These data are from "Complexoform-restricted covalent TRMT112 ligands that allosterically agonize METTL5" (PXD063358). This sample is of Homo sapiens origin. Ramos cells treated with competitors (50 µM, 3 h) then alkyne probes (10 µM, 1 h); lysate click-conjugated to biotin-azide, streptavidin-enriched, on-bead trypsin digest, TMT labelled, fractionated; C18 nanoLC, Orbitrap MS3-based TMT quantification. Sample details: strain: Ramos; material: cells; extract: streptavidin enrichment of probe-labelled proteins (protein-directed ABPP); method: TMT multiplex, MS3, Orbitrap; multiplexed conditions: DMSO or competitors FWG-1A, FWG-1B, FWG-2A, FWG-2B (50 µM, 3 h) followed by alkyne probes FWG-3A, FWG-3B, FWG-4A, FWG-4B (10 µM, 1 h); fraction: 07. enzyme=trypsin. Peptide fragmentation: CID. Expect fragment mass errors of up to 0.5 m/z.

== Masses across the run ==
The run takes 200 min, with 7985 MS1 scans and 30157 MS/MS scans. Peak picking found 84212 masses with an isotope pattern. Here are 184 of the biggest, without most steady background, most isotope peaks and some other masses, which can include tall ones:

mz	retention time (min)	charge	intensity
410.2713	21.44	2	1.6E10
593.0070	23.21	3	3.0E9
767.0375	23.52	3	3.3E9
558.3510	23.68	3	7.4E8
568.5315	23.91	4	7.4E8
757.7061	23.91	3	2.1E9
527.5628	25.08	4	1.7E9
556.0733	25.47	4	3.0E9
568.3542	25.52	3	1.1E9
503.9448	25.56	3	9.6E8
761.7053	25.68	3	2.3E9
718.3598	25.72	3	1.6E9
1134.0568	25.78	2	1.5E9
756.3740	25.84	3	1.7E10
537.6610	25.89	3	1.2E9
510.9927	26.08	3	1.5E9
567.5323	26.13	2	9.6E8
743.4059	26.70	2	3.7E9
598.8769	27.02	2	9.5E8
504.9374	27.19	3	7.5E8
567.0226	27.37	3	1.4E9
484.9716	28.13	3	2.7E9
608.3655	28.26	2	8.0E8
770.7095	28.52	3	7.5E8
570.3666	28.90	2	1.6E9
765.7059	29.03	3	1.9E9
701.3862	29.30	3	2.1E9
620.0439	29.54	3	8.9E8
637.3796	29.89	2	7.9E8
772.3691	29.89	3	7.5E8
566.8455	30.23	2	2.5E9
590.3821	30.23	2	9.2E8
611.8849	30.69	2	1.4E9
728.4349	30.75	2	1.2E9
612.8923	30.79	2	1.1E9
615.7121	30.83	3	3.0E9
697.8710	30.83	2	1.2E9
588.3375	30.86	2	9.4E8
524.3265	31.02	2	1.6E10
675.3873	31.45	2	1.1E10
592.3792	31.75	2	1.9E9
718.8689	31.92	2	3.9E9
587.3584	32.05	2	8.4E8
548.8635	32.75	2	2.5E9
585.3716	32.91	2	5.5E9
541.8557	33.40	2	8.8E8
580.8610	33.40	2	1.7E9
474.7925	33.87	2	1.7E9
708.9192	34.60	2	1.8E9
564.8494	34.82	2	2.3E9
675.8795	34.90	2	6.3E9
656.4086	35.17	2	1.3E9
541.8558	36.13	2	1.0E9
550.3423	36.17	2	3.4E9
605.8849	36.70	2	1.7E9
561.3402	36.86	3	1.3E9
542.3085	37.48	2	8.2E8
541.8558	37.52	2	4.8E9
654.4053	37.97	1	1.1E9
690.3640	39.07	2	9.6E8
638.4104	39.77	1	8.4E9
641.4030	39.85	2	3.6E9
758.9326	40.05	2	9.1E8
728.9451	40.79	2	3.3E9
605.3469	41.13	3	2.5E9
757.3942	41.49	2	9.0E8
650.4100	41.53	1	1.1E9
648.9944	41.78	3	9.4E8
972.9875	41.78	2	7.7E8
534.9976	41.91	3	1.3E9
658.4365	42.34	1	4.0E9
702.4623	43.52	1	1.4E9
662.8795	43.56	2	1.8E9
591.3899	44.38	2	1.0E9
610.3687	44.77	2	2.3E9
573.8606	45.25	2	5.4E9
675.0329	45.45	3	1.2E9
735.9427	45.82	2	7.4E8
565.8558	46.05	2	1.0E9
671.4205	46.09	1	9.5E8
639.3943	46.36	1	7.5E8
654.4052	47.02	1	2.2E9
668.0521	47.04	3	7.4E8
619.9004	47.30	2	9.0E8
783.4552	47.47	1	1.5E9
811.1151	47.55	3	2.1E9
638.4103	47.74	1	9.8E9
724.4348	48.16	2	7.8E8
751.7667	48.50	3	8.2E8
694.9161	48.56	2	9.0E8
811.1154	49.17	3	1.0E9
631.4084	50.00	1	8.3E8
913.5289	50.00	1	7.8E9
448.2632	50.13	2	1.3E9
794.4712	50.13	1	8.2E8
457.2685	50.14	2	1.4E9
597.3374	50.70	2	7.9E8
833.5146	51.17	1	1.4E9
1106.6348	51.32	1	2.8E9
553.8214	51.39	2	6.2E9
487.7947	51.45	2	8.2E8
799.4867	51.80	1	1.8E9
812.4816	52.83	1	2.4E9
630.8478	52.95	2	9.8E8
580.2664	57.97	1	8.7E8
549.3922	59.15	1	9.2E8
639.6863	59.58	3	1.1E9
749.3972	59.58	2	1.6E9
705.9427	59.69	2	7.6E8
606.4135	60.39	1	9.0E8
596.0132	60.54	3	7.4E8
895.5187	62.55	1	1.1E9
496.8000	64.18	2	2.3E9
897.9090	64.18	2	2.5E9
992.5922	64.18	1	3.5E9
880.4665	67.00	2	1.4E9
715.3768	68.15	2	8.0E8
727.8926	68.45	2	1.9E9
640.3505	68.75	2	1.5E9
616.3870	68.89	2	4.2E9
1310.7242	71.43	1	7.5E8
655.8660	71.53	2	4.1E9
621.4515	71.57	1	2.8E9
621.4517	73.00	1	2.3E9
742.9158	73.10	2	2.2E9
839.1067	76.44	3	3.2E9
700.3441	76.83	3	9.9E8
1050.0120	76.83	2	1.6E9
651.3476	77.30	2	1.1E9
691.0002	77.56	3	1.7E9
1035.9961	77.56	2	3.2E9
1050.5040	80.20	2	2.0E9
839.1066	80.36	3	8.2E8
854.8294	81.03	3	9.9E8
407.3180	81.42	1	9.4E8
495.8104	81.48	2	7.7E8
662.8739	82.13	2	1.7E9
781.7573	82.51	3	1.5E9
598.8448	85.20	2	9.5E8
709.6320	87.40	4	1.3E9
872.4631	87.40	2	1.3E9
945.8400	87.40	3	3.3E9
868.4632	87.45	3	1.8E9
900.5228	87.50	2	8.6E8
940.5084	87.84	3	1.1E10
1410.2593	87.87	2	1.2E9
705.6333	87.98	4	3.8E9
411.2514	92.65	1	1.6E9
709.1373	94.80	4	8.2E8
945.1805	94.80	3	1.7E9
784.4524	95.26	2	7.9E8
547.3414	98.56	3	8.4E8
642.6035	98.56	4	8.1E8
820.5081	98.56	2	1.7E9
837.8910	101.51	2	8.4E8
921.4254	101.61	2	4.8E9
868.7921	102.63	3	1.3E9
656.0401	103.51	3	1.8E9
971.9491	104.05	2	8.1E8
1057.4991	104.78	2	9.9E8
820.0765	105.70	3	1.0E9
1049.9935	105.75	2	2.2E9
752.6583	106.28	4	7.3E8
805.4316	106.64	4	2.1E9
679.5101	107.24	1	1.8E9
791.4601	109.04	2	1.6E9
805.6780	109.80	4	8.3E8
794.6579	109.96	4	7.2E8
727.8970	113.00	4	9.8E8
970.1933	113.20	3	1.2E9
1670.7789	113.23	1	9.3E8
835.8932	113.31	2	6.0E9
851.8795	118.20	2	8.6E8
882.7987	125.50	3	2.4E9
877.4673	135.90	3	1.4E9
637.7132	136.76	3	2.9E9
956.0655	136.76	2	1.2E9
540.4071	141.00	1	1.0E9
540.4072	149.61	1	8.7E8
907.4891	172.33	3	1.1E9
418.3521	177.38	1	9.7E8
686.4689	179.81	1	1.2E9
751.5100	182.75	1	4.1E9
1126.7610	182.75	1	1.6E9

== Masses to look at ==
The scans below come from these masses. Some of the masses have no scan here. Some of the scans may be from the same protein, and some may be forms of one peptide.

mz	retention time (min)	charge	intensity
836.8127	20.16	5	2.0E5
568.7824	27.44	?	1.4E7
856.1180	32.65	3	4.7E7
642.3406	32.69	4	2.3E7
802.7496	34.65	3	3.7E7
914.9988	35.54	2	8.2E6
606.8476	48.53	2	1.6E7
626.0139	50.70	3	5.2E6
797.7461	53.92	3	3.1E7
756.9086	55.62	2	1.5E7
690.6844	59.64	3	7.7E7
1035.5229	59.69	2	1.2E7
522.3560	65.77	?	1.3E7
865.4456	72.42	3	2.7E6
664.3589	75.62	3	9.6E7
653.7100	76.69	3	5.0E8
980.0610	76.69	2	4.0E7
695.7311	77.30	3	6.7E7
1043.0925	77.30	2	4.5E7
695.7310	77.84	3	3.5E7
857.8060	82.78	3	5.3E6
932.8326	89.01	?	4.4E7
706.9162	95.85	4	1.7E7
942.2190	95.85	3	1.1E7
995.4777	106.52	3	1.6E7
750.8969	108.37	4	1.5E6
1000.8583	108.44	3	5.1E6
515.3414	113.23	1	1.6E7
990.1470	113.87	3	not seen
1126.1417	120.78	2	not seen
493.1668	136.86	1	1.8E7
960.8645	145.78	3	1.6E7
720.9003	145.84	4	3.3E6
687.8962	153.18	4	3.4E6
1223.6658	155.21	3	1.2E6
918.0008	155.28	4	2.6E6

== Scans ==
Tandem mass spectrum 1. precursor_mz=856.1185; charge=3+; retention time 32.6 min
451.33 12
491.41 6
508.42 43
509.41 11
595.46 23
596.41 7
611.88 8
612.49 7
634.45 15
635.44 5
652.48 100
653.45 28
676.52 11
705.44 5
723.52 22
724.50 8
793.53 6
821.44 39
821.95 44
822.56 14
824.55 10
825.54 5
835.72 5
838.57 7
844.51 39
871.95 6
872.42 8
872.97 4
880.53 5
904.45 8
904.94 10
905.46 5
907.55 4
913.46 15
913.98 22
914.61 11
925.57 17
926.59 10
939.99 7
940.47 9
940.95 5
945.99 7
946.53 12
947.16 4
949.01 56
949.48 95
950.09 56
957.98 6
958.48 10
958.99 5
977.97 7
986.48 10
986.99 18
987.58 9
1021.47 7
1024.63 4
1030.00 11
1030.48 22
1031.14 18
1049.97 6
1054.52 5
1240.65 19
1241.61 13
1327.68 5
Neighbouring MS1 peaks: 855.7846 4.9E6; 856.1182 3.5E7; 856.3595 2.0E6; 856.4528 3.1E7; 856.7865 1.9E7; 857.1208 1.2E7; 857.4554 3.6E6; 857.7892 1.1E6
Identified fragments: 451.33 is y1, 508.42 is y2, 595.46 is y3, 652.48 is y4, 723.52 is y5, 824.55 is y6, 925.57 is y7, 1024.63 is y8, 793.53 is b5, 880.53 is b6, 1054.52 is b8, 1240.65 is b10, 1327.68 is b11, 821.44 is b14^2, 872.42 is b15^2, 958.48 is b17^2, 634.45 is y4-18, 705.44 is y5-18, 907.55 is y7-18, 949.01 is b17-18^2, 509.41 is y2+i, 596.41 is y3+i, 653.45 is y4+i, 724.50 is y5+i, 825.54 is y6+i, 926.59 is y7+i, 1241.61 is b10+i
What it could be:
1. (tmtpro)-SVSSQSSSSVSSQVTTAGSGK(tmtpro), 99%

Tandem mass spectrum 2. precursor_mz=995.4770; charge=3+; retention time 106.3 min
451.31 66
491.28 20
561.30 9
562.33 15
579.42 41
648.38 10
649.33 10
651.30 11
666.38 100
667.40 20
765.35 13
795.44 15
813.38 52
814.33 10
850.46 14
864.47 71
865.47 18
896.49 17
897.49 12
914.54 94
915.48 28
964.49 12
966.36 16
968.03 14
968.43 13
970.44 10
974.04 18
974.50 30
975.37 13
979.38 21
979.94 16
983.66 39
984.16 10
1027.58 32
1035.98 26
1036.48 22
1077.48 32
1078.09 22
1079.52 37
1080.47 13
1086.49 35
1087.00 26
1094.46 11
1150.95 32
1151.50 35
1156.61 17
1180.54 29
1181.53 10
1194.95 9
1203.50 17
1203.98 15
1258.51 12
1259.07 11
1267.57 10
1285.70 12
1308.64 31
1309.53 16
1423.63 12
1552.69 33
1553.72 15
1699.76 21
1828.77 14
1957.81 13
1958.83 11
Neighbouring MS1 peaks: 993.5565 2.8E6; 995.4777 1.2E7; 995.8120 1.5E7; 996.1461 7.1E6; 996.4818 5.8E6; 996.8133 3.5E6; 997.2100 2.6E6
Identified fragments: 451.31 is y1, 579.42 is y2, 666.38 is y3, 813.38 is y4, 914.54 is y5, 1027.58 is y6, 1156.61 is y7, 1285.70 is y8, 491.28 is b1, 651.30 is b2, 765.35 is b3, 864.47 is b4, 1079.52 is b6, 1180.54 is b7, 1308.64 is b8, 1423.63 is b9, 1552.69 is b10, 1699.76 is b11, 850.46 is b11^2, 1828.77 is b12, 1957.81 is b13, 979.38 is b13^2, 1035.98 is b14^2, 1086.49 is b15^2, 1203.50 is b17^2, 561.30 is y2-18, 562.33 is y2-17, 648.38 is y3-18, 795.44 is y4-18, 896.49 is y5-18, 974.50 is b5-18, 970.44 is b13-18^2, 1077.48 is b15-18^2, 1150.95 is b16-18^2, 1258.51 is b18-18^2, 964.49 is a5, 1267.57 is b18^2 or y8-18, 667.40 is y3+i, 814.33 is y4+i, 865.47 is b4+i, 915.48 is y5+i, 975.37 is b5-18+i, 1080.47 is b6+i, 1181.53 is b7+i, 1309.53 is b8+i, 1553.72 is b10+i, 1958.83 is b13+i
What it could be:
1. (tmtpro)-WC(cam)NVQSTQDEFEELTM(ox)SQK(tmtpro), 99%

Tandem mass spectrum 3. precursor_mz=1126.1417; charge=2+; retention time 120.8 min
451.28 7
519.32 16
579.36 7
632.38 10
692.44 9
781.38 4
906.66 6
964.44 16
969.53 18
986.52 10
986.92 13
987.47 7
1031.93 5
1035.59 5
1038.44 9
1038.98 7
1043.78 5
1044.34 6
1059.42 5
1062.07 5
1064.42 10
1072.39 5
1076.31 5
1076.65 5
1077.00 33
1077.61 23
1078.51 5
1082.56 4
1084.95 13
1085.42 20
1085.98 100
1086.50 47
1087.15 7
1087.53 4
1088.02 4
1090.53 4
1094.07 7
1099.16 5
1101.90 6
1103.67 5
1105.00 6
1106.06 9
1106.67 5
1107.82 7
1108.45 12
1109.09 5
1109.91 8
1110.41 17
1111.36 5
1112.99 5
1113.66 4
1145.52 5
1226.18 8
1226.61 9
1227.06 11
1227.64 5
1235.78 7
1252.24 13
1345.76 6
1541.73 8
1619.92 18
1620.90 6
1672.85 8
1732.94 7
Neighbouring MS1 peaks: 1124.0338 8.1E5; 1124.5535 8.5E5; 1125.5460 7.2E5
Identified fragments: 451.28 is y1, 579.36 is y2, 692.44 is y3, 906.66 is y5, 1035.59 is y6, 1106.67 is y7, 1235.78 is y8, 1619.92 is y11, 1732.94 is y12, 519.32 is b2, 632.38 is b3, 1145.52 is b7, 1345.76 is b9, 1672.85 is b12, 1541.73 is b11-18, 1620.90 is y11+i
What it could be:
1. (tmtpro)-VDLPTWEAETIIQK(tmtpro), 90%

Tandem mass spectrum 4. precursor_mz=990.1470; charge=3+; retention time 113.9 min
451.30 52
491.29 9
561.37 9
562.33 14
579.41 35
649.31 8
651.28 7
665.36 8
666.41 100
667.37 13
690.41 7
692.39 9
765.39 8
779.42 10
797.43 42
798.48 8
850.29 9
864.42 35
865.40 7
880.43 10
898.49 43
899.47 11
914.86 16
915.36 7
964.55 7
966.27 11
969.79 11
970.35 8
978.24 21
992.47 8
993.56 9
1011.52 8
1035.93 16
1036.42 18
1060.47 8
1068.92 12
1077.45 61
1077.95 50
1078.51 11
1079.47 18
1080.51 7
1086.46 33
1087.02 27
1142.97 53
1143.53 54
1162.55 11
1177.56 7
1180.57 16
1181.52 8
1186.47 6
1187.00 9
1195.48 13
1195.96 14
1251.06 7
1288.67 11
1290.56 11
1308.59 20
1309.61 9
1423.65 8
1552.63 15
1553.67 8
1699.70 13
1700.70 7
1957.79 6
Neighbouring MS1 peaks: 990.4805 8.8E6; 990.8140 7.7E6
Relative to scan 2, this peptide measures about 15.99 Da lighter. Recurring here: that scan's b11, b11^2, b13, b14^2, b15^2, y1, y2 and y3. Shifted by that mass, divided by the ion's charge: that scan's b17^2 to 1195.96, y4 to 797.43, y5 to 898.49, y6 to 1011.52.
Identified fragments: 451.30 is y1, 579.41 is y2, 666.41 is y3, 797.43 is y4, 898.49 is y5, 1011.52 is y6, 491.29 is b1, 651.28 is b2, 765.39 is b3, 864.42 is b4, 992.47 is b5, 1079.47 is b6, 1180.57 is b7, 1308.59 is b8, 1423.65 is b9, 1552.63 is b10, 1699.70 is b11, 850.29 is b11^2, 914.86 is b12^2, 1957.79 is b13, 1036.42 is b14^2, 1086.46 is b15^2, 1195.96 is b17^2, 561.37 is y2-18, 562.33 is y2-17, 649.31 is y3-17, 779.42 is y4-18, 880.43 is y5-18, 993.56 is y6-18, 1162.55 is b7-18, 1290.56 is b8-18, 970.35 is b13-18^2, 1077.45 is b15-18^2, 1142.97 is b16-18^2, 1186.47 is b17-18^2, 964.55 is a5, 667.37 is y3+i, 798.48 is y4+i, 865.40 is b4+i, 899.47 is y5+i, 1080.51 is b6+i, 1181.52 is b7+i, 1309.61 is b8+i, 1553.67 is b10+i, 1700.70 is b11+i
What it could be:
1. (tmtpro)-WC(cam)NVQSTQDEFEELTMSQK(tmtpro), 99%

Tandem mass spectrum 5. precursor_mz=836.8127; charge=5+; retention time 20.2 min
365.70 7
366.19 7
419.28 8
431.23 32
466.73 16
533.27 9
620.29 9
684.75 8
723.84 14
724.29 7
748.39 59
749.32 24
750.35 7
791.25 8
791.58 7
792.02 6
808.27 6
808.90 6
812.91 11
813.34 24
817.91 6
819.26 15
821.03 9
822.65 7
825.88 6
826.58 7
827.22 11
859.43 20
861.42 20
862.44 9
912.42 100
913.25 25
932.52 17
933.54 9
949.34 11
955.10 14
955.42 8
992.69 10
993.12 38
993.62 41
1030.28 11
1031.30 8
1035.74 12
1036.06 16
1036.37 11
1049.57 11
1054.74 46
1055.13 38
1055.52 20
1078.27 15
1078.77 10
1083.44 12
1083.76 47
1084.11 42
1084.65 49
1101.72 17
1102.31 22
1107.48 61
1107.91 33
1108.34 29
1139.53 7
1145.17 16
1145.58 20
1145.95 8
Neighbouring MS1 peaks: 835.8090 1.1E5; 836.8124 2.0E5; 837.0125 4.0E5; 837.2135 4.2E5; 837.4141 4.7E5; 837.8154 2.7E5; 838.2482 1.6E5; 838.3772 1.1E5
Identified fragments: 912.42 is y27^3, 955.10 is y28^3, 993.12 is y29^3, 1035.74 is y30^3, 1054.74 is y31^3, 1107.48 is y33^3, 1145.17 is y34^3, 419.28 is b1, 533.27 is b2, 620.29 is b3, 748.39 is b4, 861.42 is b5, 932.52 is b6, 1083.44 is b19^2, 749.32 is b4+i, 862.44 is b5+i, 933.54 is b6+i
What it could be:
1. (tmtpro)-NNSQIASGQNQPQAAAGSHQLSM(ox)GQPHNAAGPSPHTLR, 90%

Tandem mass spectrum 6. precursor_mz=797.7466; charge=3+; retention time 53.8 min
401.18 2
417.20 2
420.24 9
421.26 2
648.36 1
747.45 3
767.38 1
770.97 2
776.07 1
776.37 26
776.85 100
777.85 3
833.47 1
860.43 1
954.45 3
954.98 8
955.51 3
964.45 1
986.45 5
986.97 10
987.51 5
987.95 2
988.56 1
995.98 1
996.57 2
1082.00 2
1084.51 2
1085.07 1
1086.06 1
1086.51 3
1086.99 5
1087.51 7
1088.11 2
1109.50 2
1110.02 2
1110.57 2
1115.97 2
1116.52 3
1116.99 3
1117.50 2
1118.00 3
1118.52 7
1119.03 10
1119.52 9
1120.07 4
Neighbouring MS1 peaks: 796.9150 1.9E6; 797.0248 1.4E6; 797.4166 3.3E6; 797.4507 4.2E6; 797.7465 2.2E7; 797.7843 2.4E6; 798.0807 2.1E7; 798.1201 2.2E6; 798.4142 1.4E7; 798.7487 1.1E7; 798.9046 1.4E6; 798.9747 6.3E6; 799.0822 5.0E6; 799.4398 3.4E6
Identified fragments: 986.45 is y14^2, 420.24 is b1, 747.45 is b5, 1119.52 is b8, 421.26 is b1+i
What it could be:
1. (tmtpro)-N(deam)GGNVLQMM(ox)YEK(tmtpro)PER, 60%
2. (tmtpro)-N(deam)GGNVLQM(ox)MYEK(tmtpro)PER, 25%
Same sequence; the site is what is uncertain.

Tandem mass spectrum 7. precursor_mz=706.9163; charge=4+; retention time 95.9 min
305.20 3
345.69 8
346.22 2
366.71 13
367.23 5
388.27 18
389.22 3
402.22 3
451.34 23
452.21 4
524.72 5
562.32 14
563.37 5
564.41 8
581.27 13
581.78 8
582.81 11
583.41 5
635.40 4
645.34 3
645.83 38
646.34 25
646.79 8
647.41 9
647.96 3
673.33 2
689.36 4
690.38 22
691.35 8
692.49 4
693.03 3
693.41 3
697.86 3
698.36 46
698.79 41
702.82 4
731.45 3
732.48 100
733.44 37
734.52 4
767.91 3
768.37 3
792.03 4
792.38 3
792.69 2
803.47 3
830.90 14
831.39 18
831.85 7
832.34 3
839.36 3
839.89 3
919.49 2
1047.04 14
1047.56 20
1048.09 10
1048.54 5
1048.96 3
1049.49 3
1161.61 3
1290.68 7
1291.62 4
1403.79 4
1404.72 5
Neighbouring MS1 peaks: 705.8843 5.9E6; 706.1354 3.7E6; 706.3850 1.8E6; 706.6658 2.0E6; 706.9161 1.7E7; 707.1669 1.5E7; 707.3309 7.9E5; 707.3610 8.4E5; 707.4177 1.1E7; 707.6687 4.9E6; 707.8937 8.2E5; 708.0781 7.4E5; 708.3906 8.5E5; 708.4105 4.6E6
Identified fragments: 451.34 is y1, 564.41 is y2, 635.40 is y3, 732.48 is y4, 366.71 is y4^2, 582.81 is y5^2, 767.91 is y8^2, 919.49 is b6, 1161.61 is b8, 581.27 is b8^2, 1290.68 is b9, 645.83 is b9^2, 1403.79 is b10, 831.39 is b12^2, 1047.56 is b13^2, 673.33 is b4-18, 452.21 is y1+i, 733.44 is y4+i, 1291.62 is b9+i
What it could be:
1. (tmtpro)-LTGDVEELEIQEK(tmtpro)PALK(tmtpro), 99%

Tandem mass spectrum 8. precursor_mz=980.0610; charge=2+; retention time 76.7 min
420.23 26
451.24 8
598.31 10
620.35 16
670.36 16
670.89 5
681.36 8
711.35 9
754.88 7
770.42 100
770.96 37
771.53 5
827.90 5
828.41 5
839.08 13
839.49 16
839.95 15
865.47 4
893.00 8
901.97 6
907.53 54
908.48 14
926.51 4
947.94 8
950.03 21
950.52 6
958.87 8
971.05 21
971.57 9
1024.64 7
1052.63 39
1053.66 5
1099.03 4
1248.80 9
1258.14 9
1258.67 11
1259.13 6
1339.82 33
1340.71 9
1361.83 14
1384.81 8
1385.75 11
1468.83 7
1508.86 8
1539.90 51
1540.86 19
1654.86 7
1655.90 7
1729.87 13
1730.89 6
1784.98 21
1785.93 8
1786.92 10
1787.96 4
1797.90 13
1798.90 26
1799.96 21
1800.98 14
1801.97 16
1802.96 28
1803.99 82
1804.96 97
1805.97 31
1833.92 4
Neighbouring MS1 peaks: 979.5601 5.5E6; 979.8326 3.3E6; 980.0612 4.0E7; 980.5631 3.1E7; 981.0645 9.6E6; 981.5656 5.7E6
Identified fragments: 451.24 is y3, 598.31 is y4, 711.35 is y5, 907.53 is y7, 1339.82 is y8, 670.36 is y8^2, 1468.83 is y9, 1539.90 is y10, 770.42 is y10^2, 420.23 is b1, 620.35 is b3, 1052.63 is b4, 1248.80 is b6, 1361.83 is b7, 681.36 is b7^2, 1508.86 is b8, 1784.98 is b10, 893.00 is b10^2, 1024.64 is a4, 971.05 is p-18^2, 908.48 is y7+i, 1053.66 is b4+i, 1340.71 is y8+i, 1540.86 is y10+i, 1785.93 is b10+i
What it could be:
1. (tmtpro)-DAEK(tmtpro)PVLFFER, 99%

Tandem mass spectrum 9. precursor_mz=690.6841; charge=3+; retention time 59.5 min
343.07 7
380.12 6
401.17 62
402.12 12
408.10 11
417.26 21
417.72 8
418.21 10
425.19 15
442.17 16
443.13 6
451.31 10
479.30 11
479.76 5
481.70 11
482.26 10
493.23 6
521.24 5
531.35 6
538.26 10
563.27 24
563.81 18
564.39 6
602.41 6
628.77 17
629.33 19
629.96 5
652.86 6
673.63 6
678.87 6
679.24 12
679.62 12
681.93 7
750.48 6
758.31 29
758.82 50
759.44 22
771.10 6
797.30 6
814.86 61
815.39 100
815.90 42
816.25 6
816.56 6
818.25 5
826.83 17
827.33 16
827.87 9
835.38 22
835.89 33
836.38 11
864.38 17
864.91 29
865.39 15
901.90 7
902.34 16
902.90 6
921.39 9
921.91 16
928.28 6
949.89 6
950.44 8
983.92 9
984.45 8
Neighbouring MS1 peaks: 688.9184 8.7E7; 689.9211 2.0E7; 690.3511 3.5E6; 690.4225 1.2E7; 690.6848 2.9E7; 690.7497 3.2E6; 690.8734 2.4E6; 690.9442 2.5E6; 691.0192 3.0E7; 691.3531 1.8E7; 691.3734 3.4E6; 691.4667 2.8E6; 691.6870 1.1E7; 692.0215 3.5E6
Identified fragments: 401.17 is y3, 417.26 is y4^2, 563.27 is y6^2, 629.33 is y7^2, 758.82 is y9^2, 815.39 is y10^2, 864.91 is y11^2, 921.91 is y12^2, 949.89 is y13^2, 343.07 is b4, 442.17 is b5, 835.89 is b12^2, 425.19 is b5-17, 402.12 is y3+i, 443.13 is b5+i
What it could be:
1. NGGNVLQMMYEK(tmtpro)PER, 99%

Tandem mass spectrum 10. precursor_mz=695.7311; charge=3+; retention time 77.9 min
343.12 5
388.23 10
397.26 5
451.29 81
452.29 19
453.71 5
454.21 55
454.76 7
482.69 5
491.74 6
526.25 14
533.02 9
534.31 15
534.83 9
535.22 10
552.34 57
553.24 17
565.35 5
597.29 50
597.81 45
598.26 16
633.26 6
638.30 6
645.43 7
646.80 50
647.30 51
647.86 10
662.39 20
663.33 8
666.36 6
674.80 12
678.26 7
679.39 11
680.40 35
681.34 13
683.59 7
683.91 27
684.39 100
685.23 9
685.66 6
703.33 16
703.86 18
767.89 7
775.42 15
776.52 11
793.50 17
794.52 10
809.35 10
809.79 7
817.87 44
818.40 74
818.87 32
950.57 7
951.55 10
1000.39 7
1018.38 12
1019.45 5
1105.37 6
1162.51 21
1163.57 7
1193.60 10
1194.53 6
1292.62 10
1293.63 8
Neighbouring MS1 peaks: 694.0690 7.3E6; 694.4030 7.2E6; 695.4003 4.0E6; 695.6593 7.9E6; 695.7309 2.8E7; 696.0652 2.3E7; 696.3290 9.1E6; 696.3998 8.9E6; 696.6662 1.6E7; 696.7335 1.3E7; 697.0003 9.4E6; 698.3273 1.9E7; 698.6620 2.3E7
Identified fragments: 451.29 is y1, 552.34 is y2, 565.35 is b2, 950.57 is b5, 533.02 is b6^2, 597.29 is b7^2, 646.80 is b8^2, 703.33 is b9^2, 818.40 is b11^2, 534.31 is y2-18, 666.36 is a3, 553.24 is y2+i
What it could be:
1. (tmtpro)-FLEQQNQVLETK(tmtpro), 90%
2. (tmtpro)-FLEQQNQVLQTK(tmtpro) isolated at M+1, 10%
The evidence is split between these peptides.

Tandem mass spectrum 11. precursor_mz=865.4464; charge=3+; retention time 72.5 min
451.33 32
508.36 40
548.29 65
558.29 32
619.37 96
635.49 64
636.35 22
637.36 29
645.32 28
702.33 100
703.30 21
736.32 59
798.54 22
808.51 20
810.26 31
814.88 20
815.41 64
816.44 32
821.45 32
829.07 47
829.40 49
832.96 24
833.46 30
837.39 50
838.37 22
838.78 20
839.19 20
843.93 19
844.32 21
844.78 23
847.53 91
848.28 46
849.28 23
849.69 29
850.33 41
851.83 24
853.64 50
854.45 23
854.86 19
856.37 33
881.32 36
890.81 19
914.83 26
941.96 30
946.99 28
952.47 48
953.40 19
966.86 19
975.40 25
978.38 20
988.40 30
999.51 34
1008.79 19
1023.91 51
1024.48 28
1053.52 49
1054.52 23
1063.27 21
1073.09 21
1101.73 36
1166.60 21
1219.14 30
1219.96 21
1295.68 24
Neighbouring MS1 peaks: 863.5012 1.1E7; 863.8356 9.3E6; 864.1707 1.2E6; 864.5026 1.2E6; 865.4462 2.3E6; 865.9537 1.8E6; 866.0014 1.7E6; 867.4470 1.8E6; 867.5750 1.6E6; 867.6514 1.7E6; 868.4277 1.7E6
Identified fragments: 558.29 is y5, 645.32 is y6, 702.33 is y7, 815.41 is y8, 952.47 is y9, 1053.52 is y10, 1166.60 is y11, 1295.68 is y12, 798.54 is y16^2, 988.40 is y19^2, 1023.91 is y20^2, 548.29 is b2, 619.37 is b3, 999.51 is b6, 946.99 is b15^2, 975.40 is b16^2, 703.30 is y7+i, 816.44 is y8+i, 953.40 is y9+i, 1054.52 is y10+i
What it could be:
1. (tmtpro)-QDAPPWGSGVELTHLGSPSAQR, 99%

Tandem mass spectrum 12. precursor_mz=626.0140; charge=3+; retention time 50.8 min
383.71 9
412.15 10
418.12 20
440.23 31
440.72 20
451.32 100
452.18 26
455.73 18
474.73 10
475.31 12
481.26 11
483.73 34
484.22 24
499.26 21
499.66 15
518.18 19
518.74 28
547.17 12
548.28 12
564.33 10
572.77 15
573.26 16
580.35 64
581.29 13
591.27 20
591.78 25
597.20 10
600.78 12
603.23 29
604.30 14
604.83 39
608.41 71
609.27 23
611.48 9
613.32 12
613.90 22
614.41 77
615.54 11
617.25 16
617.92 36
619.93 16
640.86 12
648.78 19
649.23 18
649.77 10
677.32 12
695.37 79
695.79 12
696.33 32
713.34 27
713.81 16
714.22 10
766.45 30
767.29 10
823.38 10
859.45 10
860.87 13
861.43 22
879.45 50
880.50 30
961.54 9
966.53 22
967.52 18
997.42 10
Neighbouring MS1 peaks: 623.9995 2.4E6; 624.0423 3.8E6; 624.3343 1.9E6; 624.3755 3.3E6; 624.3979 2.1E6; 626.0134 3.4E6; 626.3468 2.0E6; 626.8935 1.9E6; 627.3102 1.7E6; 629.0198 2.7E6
Identified fragments: 451.32 is y1, 580.35 is y2, 695.37 is y3, 823.38 is y4, 455.73 is y5^2, 997.42 is y6, 499.26 is y6^2, 475.31 is b2, 766.45 is b4, 879.45 is b5, 440.23 is b5^2, 966.53 is b6, 483.73 is b6^2, 591.27 is b8^2, 648.78 is b9^2, 713.34 is b10^2, 677.32 is y3-18, 452.18 is y1+i, 581.29 is y2+i, 767.29 is b4+i, 880.50 is b5+i
What it could be:
1. (tmtpro)-AVQYLSSQDEK(tmtpro), 99%

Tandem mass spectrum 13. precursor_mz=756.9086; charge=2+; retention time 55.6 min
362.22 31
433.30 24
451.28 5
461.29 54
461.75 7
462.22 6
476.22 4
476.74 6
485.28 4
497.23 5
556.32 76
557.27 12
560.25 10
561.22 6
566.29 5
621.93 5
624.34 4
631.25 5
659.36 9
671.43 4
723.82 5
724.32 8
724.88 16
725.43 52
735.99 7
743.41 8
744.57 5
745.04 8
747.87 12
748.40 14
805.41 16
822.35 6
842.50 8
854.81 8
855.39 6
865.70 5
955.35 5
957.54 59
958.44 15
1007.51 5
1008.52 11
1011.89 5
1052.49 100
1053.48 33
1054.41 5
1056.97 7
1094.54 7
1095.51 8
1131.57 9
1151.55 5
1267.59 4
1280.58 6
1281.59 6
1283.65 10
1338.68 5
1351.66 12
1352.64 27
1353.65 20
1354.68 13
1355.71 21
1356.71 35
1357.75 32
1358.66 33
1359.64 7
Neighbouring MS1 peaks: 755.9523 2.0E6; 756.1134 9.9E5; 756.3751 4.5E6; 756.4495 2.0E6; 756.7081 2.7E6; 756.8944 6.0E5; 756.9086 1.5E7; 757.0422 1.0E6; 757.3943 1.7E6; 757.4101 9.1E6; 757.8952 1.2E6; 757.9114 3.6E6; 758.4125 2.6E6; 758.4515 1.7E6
Identified fragments: 556.32 is y4, 671.43 is y5, 955.35 is y8, 1052.49 is y9, 1151.55 is y10, 362.22 is b1, 461.29 is b2, 743.41 is b5, 842.50 is b6, 957.54 is b7, 1267.59 is b9, 1338.68 is b10, 725.43 is b5-18, 433.30 is a2, 747.87 is p-18^2, 557.27 is y4+i, 744.57 is b5+i, 958.44 is b7+i, 1053.48 is y9+i
What it could be:
1. (tmtpro)-GVPGQVDFYAR, 99%

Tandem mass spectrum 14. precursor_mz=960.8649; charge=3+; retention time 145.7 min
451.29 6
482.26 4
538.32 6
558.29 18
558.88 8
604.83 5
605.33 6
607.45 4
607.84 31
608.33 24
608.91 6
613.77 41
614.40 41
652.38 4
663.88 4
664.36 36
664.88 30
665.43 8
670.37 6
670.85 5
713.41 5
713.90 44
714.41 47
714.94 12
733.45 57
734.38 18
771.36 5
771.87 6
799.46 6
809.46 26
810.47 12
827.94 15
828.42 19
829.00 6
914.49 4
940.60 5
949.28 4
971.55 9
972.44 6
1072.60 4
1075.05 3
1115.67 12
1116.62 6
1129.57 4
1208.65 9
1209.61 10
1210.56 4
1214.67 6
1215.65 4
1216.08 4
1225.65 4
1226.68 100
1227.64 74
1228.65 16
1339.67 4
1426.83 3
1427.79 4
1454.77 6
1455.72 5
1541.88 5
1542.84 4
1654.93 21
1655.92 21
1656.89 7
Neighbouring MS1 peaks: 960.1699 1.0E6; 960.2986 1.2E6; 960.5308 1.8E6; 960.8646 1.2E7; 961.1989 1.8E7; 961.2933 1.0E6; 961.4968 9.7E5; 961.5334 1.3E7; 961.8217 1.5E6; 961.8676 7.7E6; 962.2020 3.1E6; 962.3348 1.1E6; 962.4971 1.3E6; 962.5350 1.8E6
Identified fragments: 451.29 is y1, 538.32 is y2, 652.38 is y3, 799.46 is y4, 914.49 is y5, 971.55 is y6, 1072.60 is y7, 1129.57 is y8, 1226.68 is y9, 613.77 is y9^2, 1339.67 is y10, 670.37 is y10^2, 1454.77 is y11, 733.45 is b4, 1115.67 is b8, 558.29 is b8^2, 1214.67 is b9, 607.84 is b9^2, 664.36 is b10^2, 1426.83 is b11, 714.41 is b11^2, 1541.88 is b12, 1654.93 is b13, 828.42 is b13^2, 1208.65 is y9-18, 1209.61 is y9-17, 734.38 is b4+i, 972.44 is y6+i, 1116.62 is b8+i, 1210.56 is y9-17+i, 1227.64 is y9+i, 1455.72 is y11+i, 1542.84 is b12+i, 1655.92 is b13+i
What it could be:
1. (tmtpro)-SDLIPEGVVLVDIPGTGDFNSK(tmtpro), 99%

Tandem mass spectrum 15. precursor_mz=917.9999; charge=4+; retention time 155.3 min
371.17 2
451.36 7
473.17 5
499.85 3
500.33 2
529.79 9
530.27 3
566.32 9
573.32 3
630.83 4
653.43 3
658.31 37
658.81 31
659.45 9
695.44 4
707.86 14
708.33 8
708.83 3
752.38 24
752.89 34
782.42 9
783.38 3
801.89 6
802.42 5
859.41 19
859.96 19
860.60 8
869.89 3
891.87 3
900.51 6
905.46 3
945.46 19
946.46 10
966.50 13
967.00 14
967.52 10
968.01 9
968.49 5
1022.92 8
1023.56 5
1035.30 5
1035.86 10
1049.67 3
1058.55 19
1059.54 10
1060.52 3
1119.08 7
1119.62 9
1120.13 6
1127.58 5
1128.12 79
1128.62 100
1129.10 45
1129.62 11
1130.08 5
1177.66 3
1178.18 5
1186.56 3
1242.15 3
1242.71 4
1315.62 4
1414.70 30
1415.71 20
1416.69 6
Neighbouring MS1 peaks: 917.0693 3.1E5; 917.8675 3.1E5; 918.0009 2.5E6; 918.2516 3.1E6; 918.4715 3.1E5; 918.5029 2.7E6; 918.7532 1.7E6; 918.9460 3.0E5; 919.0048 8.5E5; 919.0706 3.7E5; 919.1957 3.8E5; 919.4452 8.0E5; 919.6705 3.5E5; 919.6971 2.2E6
Identified fragments: 451.36 is y1, 566.32 is y2, 499.85 is y3^2, 573.32 is y4^2, 630.83 is y5^2, 695.44 is y6^2, 859.41 is y9^2, 967.00 is y11^2, 1022.92 is y12^2, 1128.62 is y14^2, 1177.66 is y15^2, 1242.15 is y16^2, 782.42 is b4, 945.46 is b5, 1058.55 is b6, 529.79 is b6^2, 1186.56 is b7, 1315.62 is b8, 658.31 is b8^2, 1414.70 is b9, 707.86 is b9^2, 1119.08 is y14-18^2, 752.38 is y7^2 or y14^3, 783.38 is b4+i, 946.46 is b5+i, 1059.54 is b6+i, 1415.71 is b9+i
What it could be:
1. (tmtpro)-TNFDYLQEVPILTLDVNEDFK(tmtpro)DK(tmtpro), 99%

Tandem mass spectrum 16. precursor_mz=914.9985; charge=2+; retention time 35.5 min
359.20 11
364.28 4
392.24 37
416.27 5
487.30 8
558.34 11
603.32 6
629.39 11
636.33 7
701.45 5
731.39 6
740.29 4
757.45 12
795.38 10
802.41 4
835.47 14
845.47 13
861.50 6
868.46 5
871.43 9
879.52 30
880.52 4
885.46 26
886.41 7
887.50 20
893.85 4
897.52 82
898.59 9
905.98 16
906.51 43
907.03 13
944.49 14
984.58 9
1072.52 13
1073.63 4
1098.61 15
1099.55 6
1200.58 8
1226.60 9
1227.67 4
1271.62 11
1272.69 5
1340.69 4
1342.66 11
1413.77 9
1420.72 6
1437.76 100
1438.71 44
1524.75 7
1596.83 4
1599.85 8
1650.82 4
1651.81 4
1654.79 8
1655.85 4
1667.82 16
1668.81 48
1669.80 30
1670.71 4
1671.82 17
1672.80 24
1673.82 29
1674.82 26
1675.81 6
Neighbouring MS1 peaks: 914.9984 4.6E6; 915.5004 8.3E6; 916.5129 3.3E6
Identified fragments: 359.20 is y3, 416.27 is y4, 487.30 is y5, 558.34 is y6, 629.39 is y7, 757.45 is y8, 885.46 is y9, 984.58 is y10, 1098.61 is y11, 1226.60 is y12, 1340.69 is y13, 1437.76 is y14, 392.24 is b1, 603.32 is b3, 731.39 is b4, 845.47 is b5, 944.49 is b6, 1072.52 is b7, 1200.58 is b8, 1271.62 is b9, 1342.66 is b10, 1413.77 is b11, 1654.79 is b14, 868.46 is y9-17, 1420.72 is y14-17, 1524.75 is b13-17, 364.28 is a1, 905.98 is p-18^2, 886.41 is y9+i, 1073.63 is b7+i, 1099.55 is y11+i, 1227.67 is y12+i, 1272.69 is b9+i, 1438.71 is y14+i, 1655.85 is b14+i
What it could be:
1. (tmtpro)-SPNQNVQQAAAGALR, 99%

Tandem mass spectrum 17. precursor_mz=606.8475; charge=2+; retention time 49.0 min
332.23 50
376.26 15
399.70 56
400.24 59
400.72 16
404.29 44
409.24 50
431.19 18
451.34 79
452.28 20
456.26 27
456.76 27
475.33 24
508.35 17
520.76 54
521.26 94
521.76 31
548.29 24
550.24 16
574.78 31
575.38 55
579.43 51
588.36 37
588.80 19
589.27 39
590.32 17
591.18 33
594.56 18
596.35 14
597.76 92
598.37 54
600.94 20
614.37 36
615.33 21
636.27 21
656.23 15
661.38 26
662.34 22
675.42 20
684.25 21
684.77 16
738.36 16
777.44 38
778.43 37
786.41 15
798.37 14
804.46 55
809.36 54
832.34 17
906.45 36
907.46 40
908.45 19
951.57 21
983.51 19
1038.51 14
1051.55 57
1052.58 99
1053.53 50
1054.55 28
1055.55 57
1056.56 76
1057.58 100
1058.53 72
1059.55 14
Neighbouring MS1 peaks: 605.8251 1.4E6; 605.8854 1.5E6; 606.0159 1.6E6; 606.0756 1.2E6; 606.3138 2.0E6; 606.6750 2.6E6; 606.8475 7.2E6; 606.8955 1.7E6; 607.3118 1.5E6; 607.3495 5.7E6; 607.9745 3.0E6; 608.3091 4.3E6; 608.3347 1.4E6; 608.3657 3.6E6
Identified fragments: 409.24 is y3, 738.36 is y6, 809.36 is y7, 404.29 is b1, 475.33 is b2, 588.36 is b3, 675.42 is b4, 804.46 is b5, 951.57 is b6, 1038.51 is b7, 786.41 is b5-18, 376.26 is a1, 597.76 is p-18^2
What it could be:
1. (tmtpro)-VAISEFSR, 99%

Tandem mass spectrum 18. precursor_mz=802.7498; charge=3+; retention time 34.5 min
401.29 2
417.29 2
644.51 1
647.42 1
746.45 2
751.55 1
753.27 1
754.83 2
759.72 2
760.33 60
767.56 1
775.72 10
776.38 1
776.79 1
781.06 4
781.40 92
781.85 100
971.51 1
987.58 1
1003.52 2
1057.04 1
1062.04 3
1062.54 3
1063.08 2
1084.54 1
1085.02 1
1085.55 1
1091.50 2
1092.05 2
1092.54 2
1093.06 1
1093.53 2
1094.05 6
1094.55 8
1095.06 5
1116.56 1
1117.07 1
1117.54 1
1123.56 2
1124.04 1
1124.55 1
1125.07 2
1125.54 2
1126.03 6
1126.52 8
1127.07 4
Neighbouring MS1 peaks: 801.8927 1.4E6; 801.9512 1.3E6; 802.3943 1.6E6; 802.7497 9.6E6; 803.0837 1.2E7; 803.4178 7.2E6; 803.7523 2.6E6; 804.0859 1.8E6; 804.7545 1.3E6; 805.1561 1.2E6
Identified fragments: 417.29 is y4^2, 1125.54 is y6, 746.45 is b5
What it could be:
1. (tmtpro)-NGGNVLQM(ox)M(ox)YEK(tmtpro)PER, 90%

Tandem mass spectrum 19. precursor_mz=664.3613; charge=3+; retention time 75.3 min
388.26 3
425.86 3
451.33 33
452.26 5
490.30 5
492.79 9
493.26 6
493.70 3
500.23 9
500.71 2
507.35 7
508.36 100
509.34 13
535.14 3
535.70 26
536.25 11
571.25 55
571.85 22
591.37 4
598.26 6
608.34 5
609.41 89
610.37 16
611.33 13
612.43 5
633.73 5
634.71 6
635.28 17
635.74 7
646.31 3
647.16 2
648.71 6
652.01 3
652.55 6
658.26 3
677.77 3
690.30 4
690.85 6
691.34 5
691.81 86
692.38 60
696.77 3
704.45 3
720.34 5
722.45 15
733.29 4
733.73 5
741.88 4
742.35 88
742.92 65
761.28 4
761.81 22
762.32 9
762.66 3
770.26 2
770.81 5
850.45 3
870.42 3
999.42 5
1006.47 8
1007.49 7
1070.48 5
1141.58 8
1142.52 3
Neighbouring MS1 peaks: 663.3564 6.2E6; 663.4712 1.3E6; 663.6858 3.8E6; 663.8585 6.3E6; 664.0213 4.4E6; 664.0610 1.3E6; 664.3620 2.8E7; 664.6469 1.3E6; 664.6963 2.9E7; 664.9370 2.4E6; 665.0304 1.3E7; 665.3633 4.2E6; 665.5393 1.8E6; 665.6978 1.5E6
Identified fragments: 451.33 is y1, 508.36 is y2, 609.41 is y3, 722.45 is y4, 850.45 is y5, 870.42 is b4, 999.42 is b5, 500.23 is b5^2, 1070.48 is b6, 535.70 is b6^2, 1141.58 is b7, 571.25 is b7^2, 635.28 is b8^2, 691.81 is b9^2, 742.35 is b10^2, 490.30 is y2-18, 591.37 is y3-18, 704.45 is y4-18, 761.81 is b11-18^2, 509.34 is y2+i, 610.37 is y3+i, 1142.52 is b7+i
What it could be:
1. (tmtpro)-LC(cam)YEEAAQITGK(tmtpro), 99%

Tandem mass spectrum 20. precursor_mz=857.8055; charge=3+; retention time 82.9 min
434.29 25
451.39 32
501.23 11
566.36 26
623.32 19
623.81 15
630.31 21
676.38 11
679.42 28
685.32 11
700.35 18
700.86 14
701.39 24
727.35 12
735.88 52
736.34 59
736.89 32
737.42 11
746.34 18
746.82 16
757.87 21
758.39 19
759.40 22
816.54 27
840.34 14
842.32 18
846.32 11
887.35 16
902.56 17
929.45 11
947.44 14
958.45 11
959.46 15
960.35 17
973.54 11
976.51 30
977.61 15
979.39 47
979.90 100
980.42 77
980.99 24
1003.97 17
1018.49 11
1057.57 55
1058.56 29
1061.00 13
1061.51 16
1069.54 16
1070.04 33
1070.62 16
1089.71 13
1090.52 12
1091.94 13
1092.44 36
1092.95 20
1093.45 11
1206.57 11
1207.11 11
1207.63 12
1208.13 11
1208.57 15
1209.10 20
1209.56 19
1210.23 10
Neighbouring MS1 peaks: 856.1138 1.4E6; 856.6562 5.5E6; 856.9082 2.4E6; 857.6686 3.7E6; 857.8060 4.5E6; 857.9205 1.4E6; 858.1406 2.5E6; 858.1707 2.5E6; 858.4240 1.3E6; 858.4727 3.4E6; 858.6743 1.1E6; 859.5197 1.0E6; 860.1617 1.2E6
Identified fragments: 451.39 is y1, 566.36 is y2, 679.42 is y3, 816.54 is y4, 976.51 is y5, 1089.71 is y6, 757.87 is y10^2, 1070.04 is y16^2, 434.29 is b1, 630.31 is b3, 759.40 is b4, 929.45 is b6, 1057.57 is b7, 685.32 is b10^2, 1061.00 is b16^2, 959.46 is y5-17, 977.61 is y5+i, 1058.56 is b7+i
What it could be:
1. (tmtpro)-EPVELGQPNTLIC(cam)HIDK(tmtpro), 99%

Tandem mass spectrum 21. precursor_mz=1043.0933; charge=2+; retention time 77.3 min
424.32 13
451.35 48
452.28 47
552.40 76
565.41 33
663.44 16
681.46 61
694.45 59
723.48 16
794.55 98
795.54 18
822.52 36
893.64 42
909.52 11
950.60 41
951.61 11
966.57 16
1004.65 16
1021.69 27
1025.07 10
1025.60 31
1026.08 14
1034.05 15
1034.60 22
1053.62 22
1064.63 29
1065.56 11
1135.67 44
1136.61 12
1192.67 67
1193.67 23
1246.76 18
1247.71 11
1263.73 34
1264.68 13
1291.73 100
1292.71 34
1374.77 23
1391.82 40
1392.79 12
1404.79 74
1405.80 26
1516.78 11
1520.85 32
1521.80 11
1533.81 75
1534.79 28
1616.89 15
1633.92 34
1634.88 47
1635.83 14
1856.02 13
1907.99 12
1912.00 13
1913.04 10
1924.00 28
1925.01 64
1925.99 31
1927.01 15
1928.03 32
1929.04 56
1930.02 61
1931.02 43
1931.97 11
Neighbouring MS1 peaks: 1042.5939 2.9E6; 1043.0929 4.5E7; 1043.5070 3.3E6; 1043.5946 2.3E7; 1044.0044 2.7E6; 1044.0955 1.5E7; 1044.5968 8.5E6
The same neutral mass as scan 10, in a different charge state. Shared peaks include that scan's b2, b5, y1 and y2.
Identified fragments: 451.35 is y1, 552.40 is y2, 681.46 is y3, 794.55 is y4, 893.64 is y5, 1021.69 is y6, 1135.67 is y7, 1263.73 is y8, 1391.82 is y9, 1520.85 is y10, 1633.92 is y11, 565.41 is b2, 694.45 is b3, 822.52 is b4, 950.60 is b5, 1064.63 is b6, 1192.67 is b7, 1291.73 is b8, 1404.79 is b9, 1533.81 is b10, 1634.88 is b11, 663.44 is y3-18, 1004.65 is y6-17, 1246.76 is y8-17, 1374.77 is y9-17, 1516.78 is b10-17, 424.32 is a1, 1616.89 is b11-18 or y11-17, 1034.05 is p-18^2, 795.54 is y4+i, 951.61 is b5+i, 1065.56 is b6+i, 1136.61 is y7+i, 1193.67 is b7+i, 1247.71 is y8-17+i, 1264.68 is y8+i, 1292.71 is b8+i, 1392.79 is y9+i, 1405.80 is b9+i, 1521.80 is y10+i, 1534.79 is b10+i, 1635.83 is b11+i
What it could be:
1. (tmtpro)-FLEQQNQVLETK(tmtpro), 99%

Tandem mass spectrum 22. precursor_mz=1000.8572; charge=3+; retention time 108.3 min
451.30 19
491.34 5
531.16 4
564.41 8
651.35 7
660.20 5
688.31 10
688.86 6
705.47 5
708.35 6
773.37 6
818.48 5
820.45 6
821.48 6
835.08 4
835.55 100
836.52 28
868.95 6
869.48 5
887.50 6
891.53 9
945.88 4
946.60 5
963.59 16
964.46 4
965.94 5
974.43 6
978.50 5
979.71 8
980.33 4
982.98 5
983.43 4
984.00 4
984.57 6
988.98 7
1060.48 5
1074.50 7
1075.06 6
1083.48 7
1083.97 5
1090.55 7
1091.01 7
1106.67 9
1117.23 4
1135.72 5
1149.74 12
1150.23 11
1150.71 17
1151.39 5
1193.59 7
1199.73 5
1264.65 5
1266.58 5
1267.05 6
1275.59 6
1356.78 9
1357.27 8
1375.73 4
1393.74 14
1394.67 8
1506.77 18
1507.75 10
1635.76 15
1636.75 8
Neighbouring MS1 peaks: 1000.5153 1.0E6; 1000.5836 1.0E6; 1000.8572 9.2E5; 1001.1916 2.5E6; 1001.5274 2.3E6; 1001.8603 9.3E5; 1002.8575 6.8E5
Identified fragments: 451.30 is y1, 564.41 is y2, 651.35 is y3, 835.55 is y5, 963.59 is y6, 1149.74 is y8, 1264.65 is y9, 1091.01 is y18^2, 491.34 is b1, 705.47 is b3, 820.45 is b4, 891.53 is b5, 978.50 is b6, 1106.67 is b7, 1193.59 is b8, 1393.74 is b10, 1506.77 is b11, 1635.76 is b12, 868.95 is b13^2, 1083.48 is b17^2, 1275.59 is b21^2, 1375.73 is b10-18, 836.52 is y5+i, 964.46 is y6+i, 1394.67 is b10+i, 1507.75 is b11+i, 1636.75 is b12+i
What it could be:
1. (tmtpro)-WTLDASQSSLLETDGEQPSSLK(tmtpro), 99%

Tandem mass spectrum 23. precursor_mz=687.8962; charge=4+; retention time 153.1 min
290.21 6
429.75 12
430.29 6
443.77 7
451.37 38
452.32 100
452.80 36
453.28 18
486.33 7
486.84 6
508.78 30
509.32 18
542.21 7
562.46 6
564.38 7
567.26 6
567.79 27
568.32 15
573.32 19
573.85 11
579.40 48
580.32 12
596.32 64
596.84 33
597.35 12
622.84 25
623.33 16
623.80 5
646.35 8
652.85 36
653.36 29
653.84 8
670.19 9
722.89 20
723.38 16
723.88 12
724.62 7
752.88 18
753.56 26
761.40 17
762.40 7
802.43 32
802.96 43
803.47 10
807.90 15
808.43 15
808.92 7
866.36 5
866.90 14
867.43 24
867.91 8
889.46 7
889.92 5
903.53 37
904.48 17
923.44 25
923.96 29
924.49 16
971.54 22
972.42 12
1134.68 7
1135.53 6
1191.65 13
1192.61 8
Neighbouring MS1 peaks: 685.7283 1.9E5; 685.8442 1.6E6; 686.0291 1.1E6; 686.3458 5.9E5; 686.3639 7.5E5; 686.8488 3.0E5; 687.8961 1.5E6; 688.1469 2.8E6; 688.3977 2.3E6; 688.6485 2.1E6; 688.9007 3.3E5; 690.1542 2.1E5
Identified fragments: 451.37 is y1, 579.40 is y2, 290.21 is y2^2, 903.53 is y5, 452.32 is y5^2, 508.78 is y6^2, 573.32 is y7^2, 622.84 is y8^2, 722.89 is y10^2, 807.90 is y12^2, 889.46 is y13^2, 646.35 is b3, 761.40 is b4, 429.75 is b5^2, 971.54 is b6, 1134.68 is b7, 567.79 is b7^2, 1191.65 is b8, 596.32 is b8^2, 652.85 is b9^2, 752.88 is b11^2, 802.43 is b12^2, 867.43 is b13^2, 923.96 is b14^2, 580.32 is y2+i, 762.40 is b4+i, 904.48 is y5+i, 972.42 is b6+i, 1192.61 is b8+i
What it could be:
1. (tmtpro)-EIVDPLYGIAEVEIPNIQK(tmtpro), 99%

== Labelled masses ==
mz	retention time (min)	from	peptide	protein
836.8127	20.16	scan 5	(tmtpro)-NNSQIASGQNQPQAAAGSHQLSM(ox)GQPHNAAGPSPHTLR	ARHGAP17
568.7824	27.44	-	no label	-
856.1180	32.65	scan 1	(tmtpro)-SVSSQSSSSVSSQVTTAGSGK(tmtpro)	CDKN2AIP
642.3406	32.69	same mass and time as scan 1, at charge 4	(tmtpro)-SVSSQSSSSVSSQVTTAGSGK(tmtpro)	CDKN2AIP
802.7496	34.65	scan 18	(tmtpro)-NGGNVLQM(ox)M(ox)YEK(tmtpro)PER	DCK
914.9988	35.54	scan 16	(tmtpro)-SPNQNVQQAAAGALR	PKP1
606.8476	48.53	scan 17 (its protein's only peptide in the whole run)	(tmtpro)-VAISEFSR	FANCG (rests on one peptide)
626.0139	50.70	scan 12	(tmtpro)-AVQYLSSQDEK(tmtpro)	PKP1
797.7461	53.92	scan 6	(tmtpro)-N(deam)GGNVLQMM(ox)YEK(tmtpro)PER (site uncertain)	DCK
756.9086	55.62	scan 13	(tmtpro)-GVPGQVDFYAR	PDK1
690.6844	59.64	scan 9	NGGNVLQMMYEK(tmtpro)PER	DCK
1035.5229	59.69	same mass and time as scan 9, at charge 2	NGGNVLQMMYEK(tmtpro)PER	DCK
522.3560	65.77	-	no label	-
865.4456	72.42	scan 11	(tmtpro)-QDAPPWGSGVELTHLGSPSAQR	PSD4
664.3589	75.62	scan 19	(tmtpro)-LC(cam)YEEAAQITGK(tmtpro)	NUGGC
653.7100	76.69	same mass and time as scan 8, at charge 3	(tmtpro)-DAEK(tmtpro)PVLFFER	DCK
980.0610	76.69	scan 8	(tmtpro)-DAEK(tmtpro)PVLFFER	DCK
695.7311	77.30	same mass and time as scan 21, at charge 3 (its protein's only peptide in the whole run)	(tmtpro)-FLEQQNQVLETK(tmtpro)	KRT73 (or a close relative), a contaminant (rests on one peptide)
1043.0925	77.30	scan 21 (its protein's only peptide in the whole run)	(tmtpro)-FLEQQNQVLETK(tmtpro)	KRT73 (or a close relative), a contaminant (rests on one peptide)
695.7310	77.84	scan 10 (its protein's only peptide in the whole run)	(tmtpro)-FLEQQNQVLETK(tmtpro)	KRT73 (or a close relative), a contaminant (rests on one peptide)
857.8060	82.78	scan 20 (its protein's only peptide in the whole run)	(tmtpro)-EPVELGQPNTLIC(cam)HIDK(tmtpro)	HLA-DPA1 (rests on one peptide)
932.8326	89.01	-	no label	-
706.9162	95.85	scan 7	(tmtpro)-LTGDVEELEIQEK(tmtpro)PALK(tmtpro)	CPSF3
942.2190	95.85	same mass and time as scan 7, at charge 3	(tmtpro)-LTGDVEELEIQEK(tmtpro)PALK(tmtpro)	CPSF3
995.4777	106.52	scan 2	(tmtpro)-WC(cam)NVQSTQDEFEELTM(ox)SQK(tmtpro)	DCK
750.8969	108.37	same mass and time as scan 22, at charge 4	(tmtpro)-WTLDASQSSLLETDGEQPSSLK(tmtpro)	PSD4
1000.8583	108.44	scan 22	(tmtpro)-WTLDASQSSLLETDGEQPSSLK(tmtpro)	PSD4
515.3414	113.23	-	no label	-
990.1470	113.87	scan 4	(tmtpro)-WC(cam)NVQSTQDEFEELTMSQK(tmtpro)	DCK
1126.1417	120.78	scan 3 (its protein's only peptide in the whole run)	(tmtpro)-VDLPTWEAETIIQK(tmtpro)	INPP5D (rests on one peptide)
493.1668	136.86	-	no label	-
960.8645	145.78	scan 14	(tmtpro)-SDLIPEGVVLVDIPGTGDFNSK(tmtpro)	NUGGC
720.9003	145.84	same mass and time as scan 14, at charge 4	(tmtpro)-SDLIPEGVVLVDIPGTGDFNSK(tmtpro)	NUGGC
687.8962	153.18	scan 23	(tmtpro)-EIVDPLYGIAEVEIPNIQK(tmtpro)	ARHGAP17
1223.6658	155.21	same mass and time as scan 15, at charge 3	(tmtpro)-TNFDYLQEVPILTLDVNEDFK(tmtpro)DK(tmtpro)	DCK
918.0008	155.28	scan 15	(tmtpro)-TNFDYLQEVPILTLDVNEDFK(tmtpro)DK(tmtpro)	DCK

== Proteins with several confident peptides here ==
- Scans 2, 4, 6, 8, 9, 15 and 18: 4 peptides of Deoxycytidine kinase (DCK, P27707). These scans cover residues 58-91, 118-128 and 223-245 of its 260 residues.
- Scans 5 and 23: 2 peptides of Rho GTPase-activating protein 17 (ARHGAP17, Q68EM7). These scans cover residues 118-136 and 593-630 of its 881 residues.
- Scans 11 and 22: 2 peptides of PH and SEC7 domain-containing protein 4 (PSD4, Q8NDX1). These scans cover residues 102-123 and 483-504 of its 1056 residues.
- Scans 12 and 16: 2 peptides of Plakophilin-1 (PKP1, Q13835). These scans cover residues 250-260 and 298-312 of its 747 residues.
- Scans 14 and 19: 2 peptides of Nuclear GTPase SLIP-GC (NUGGC, Q68CJ6). These scans cover residues 279-300 and 669-680 of its 796 residues.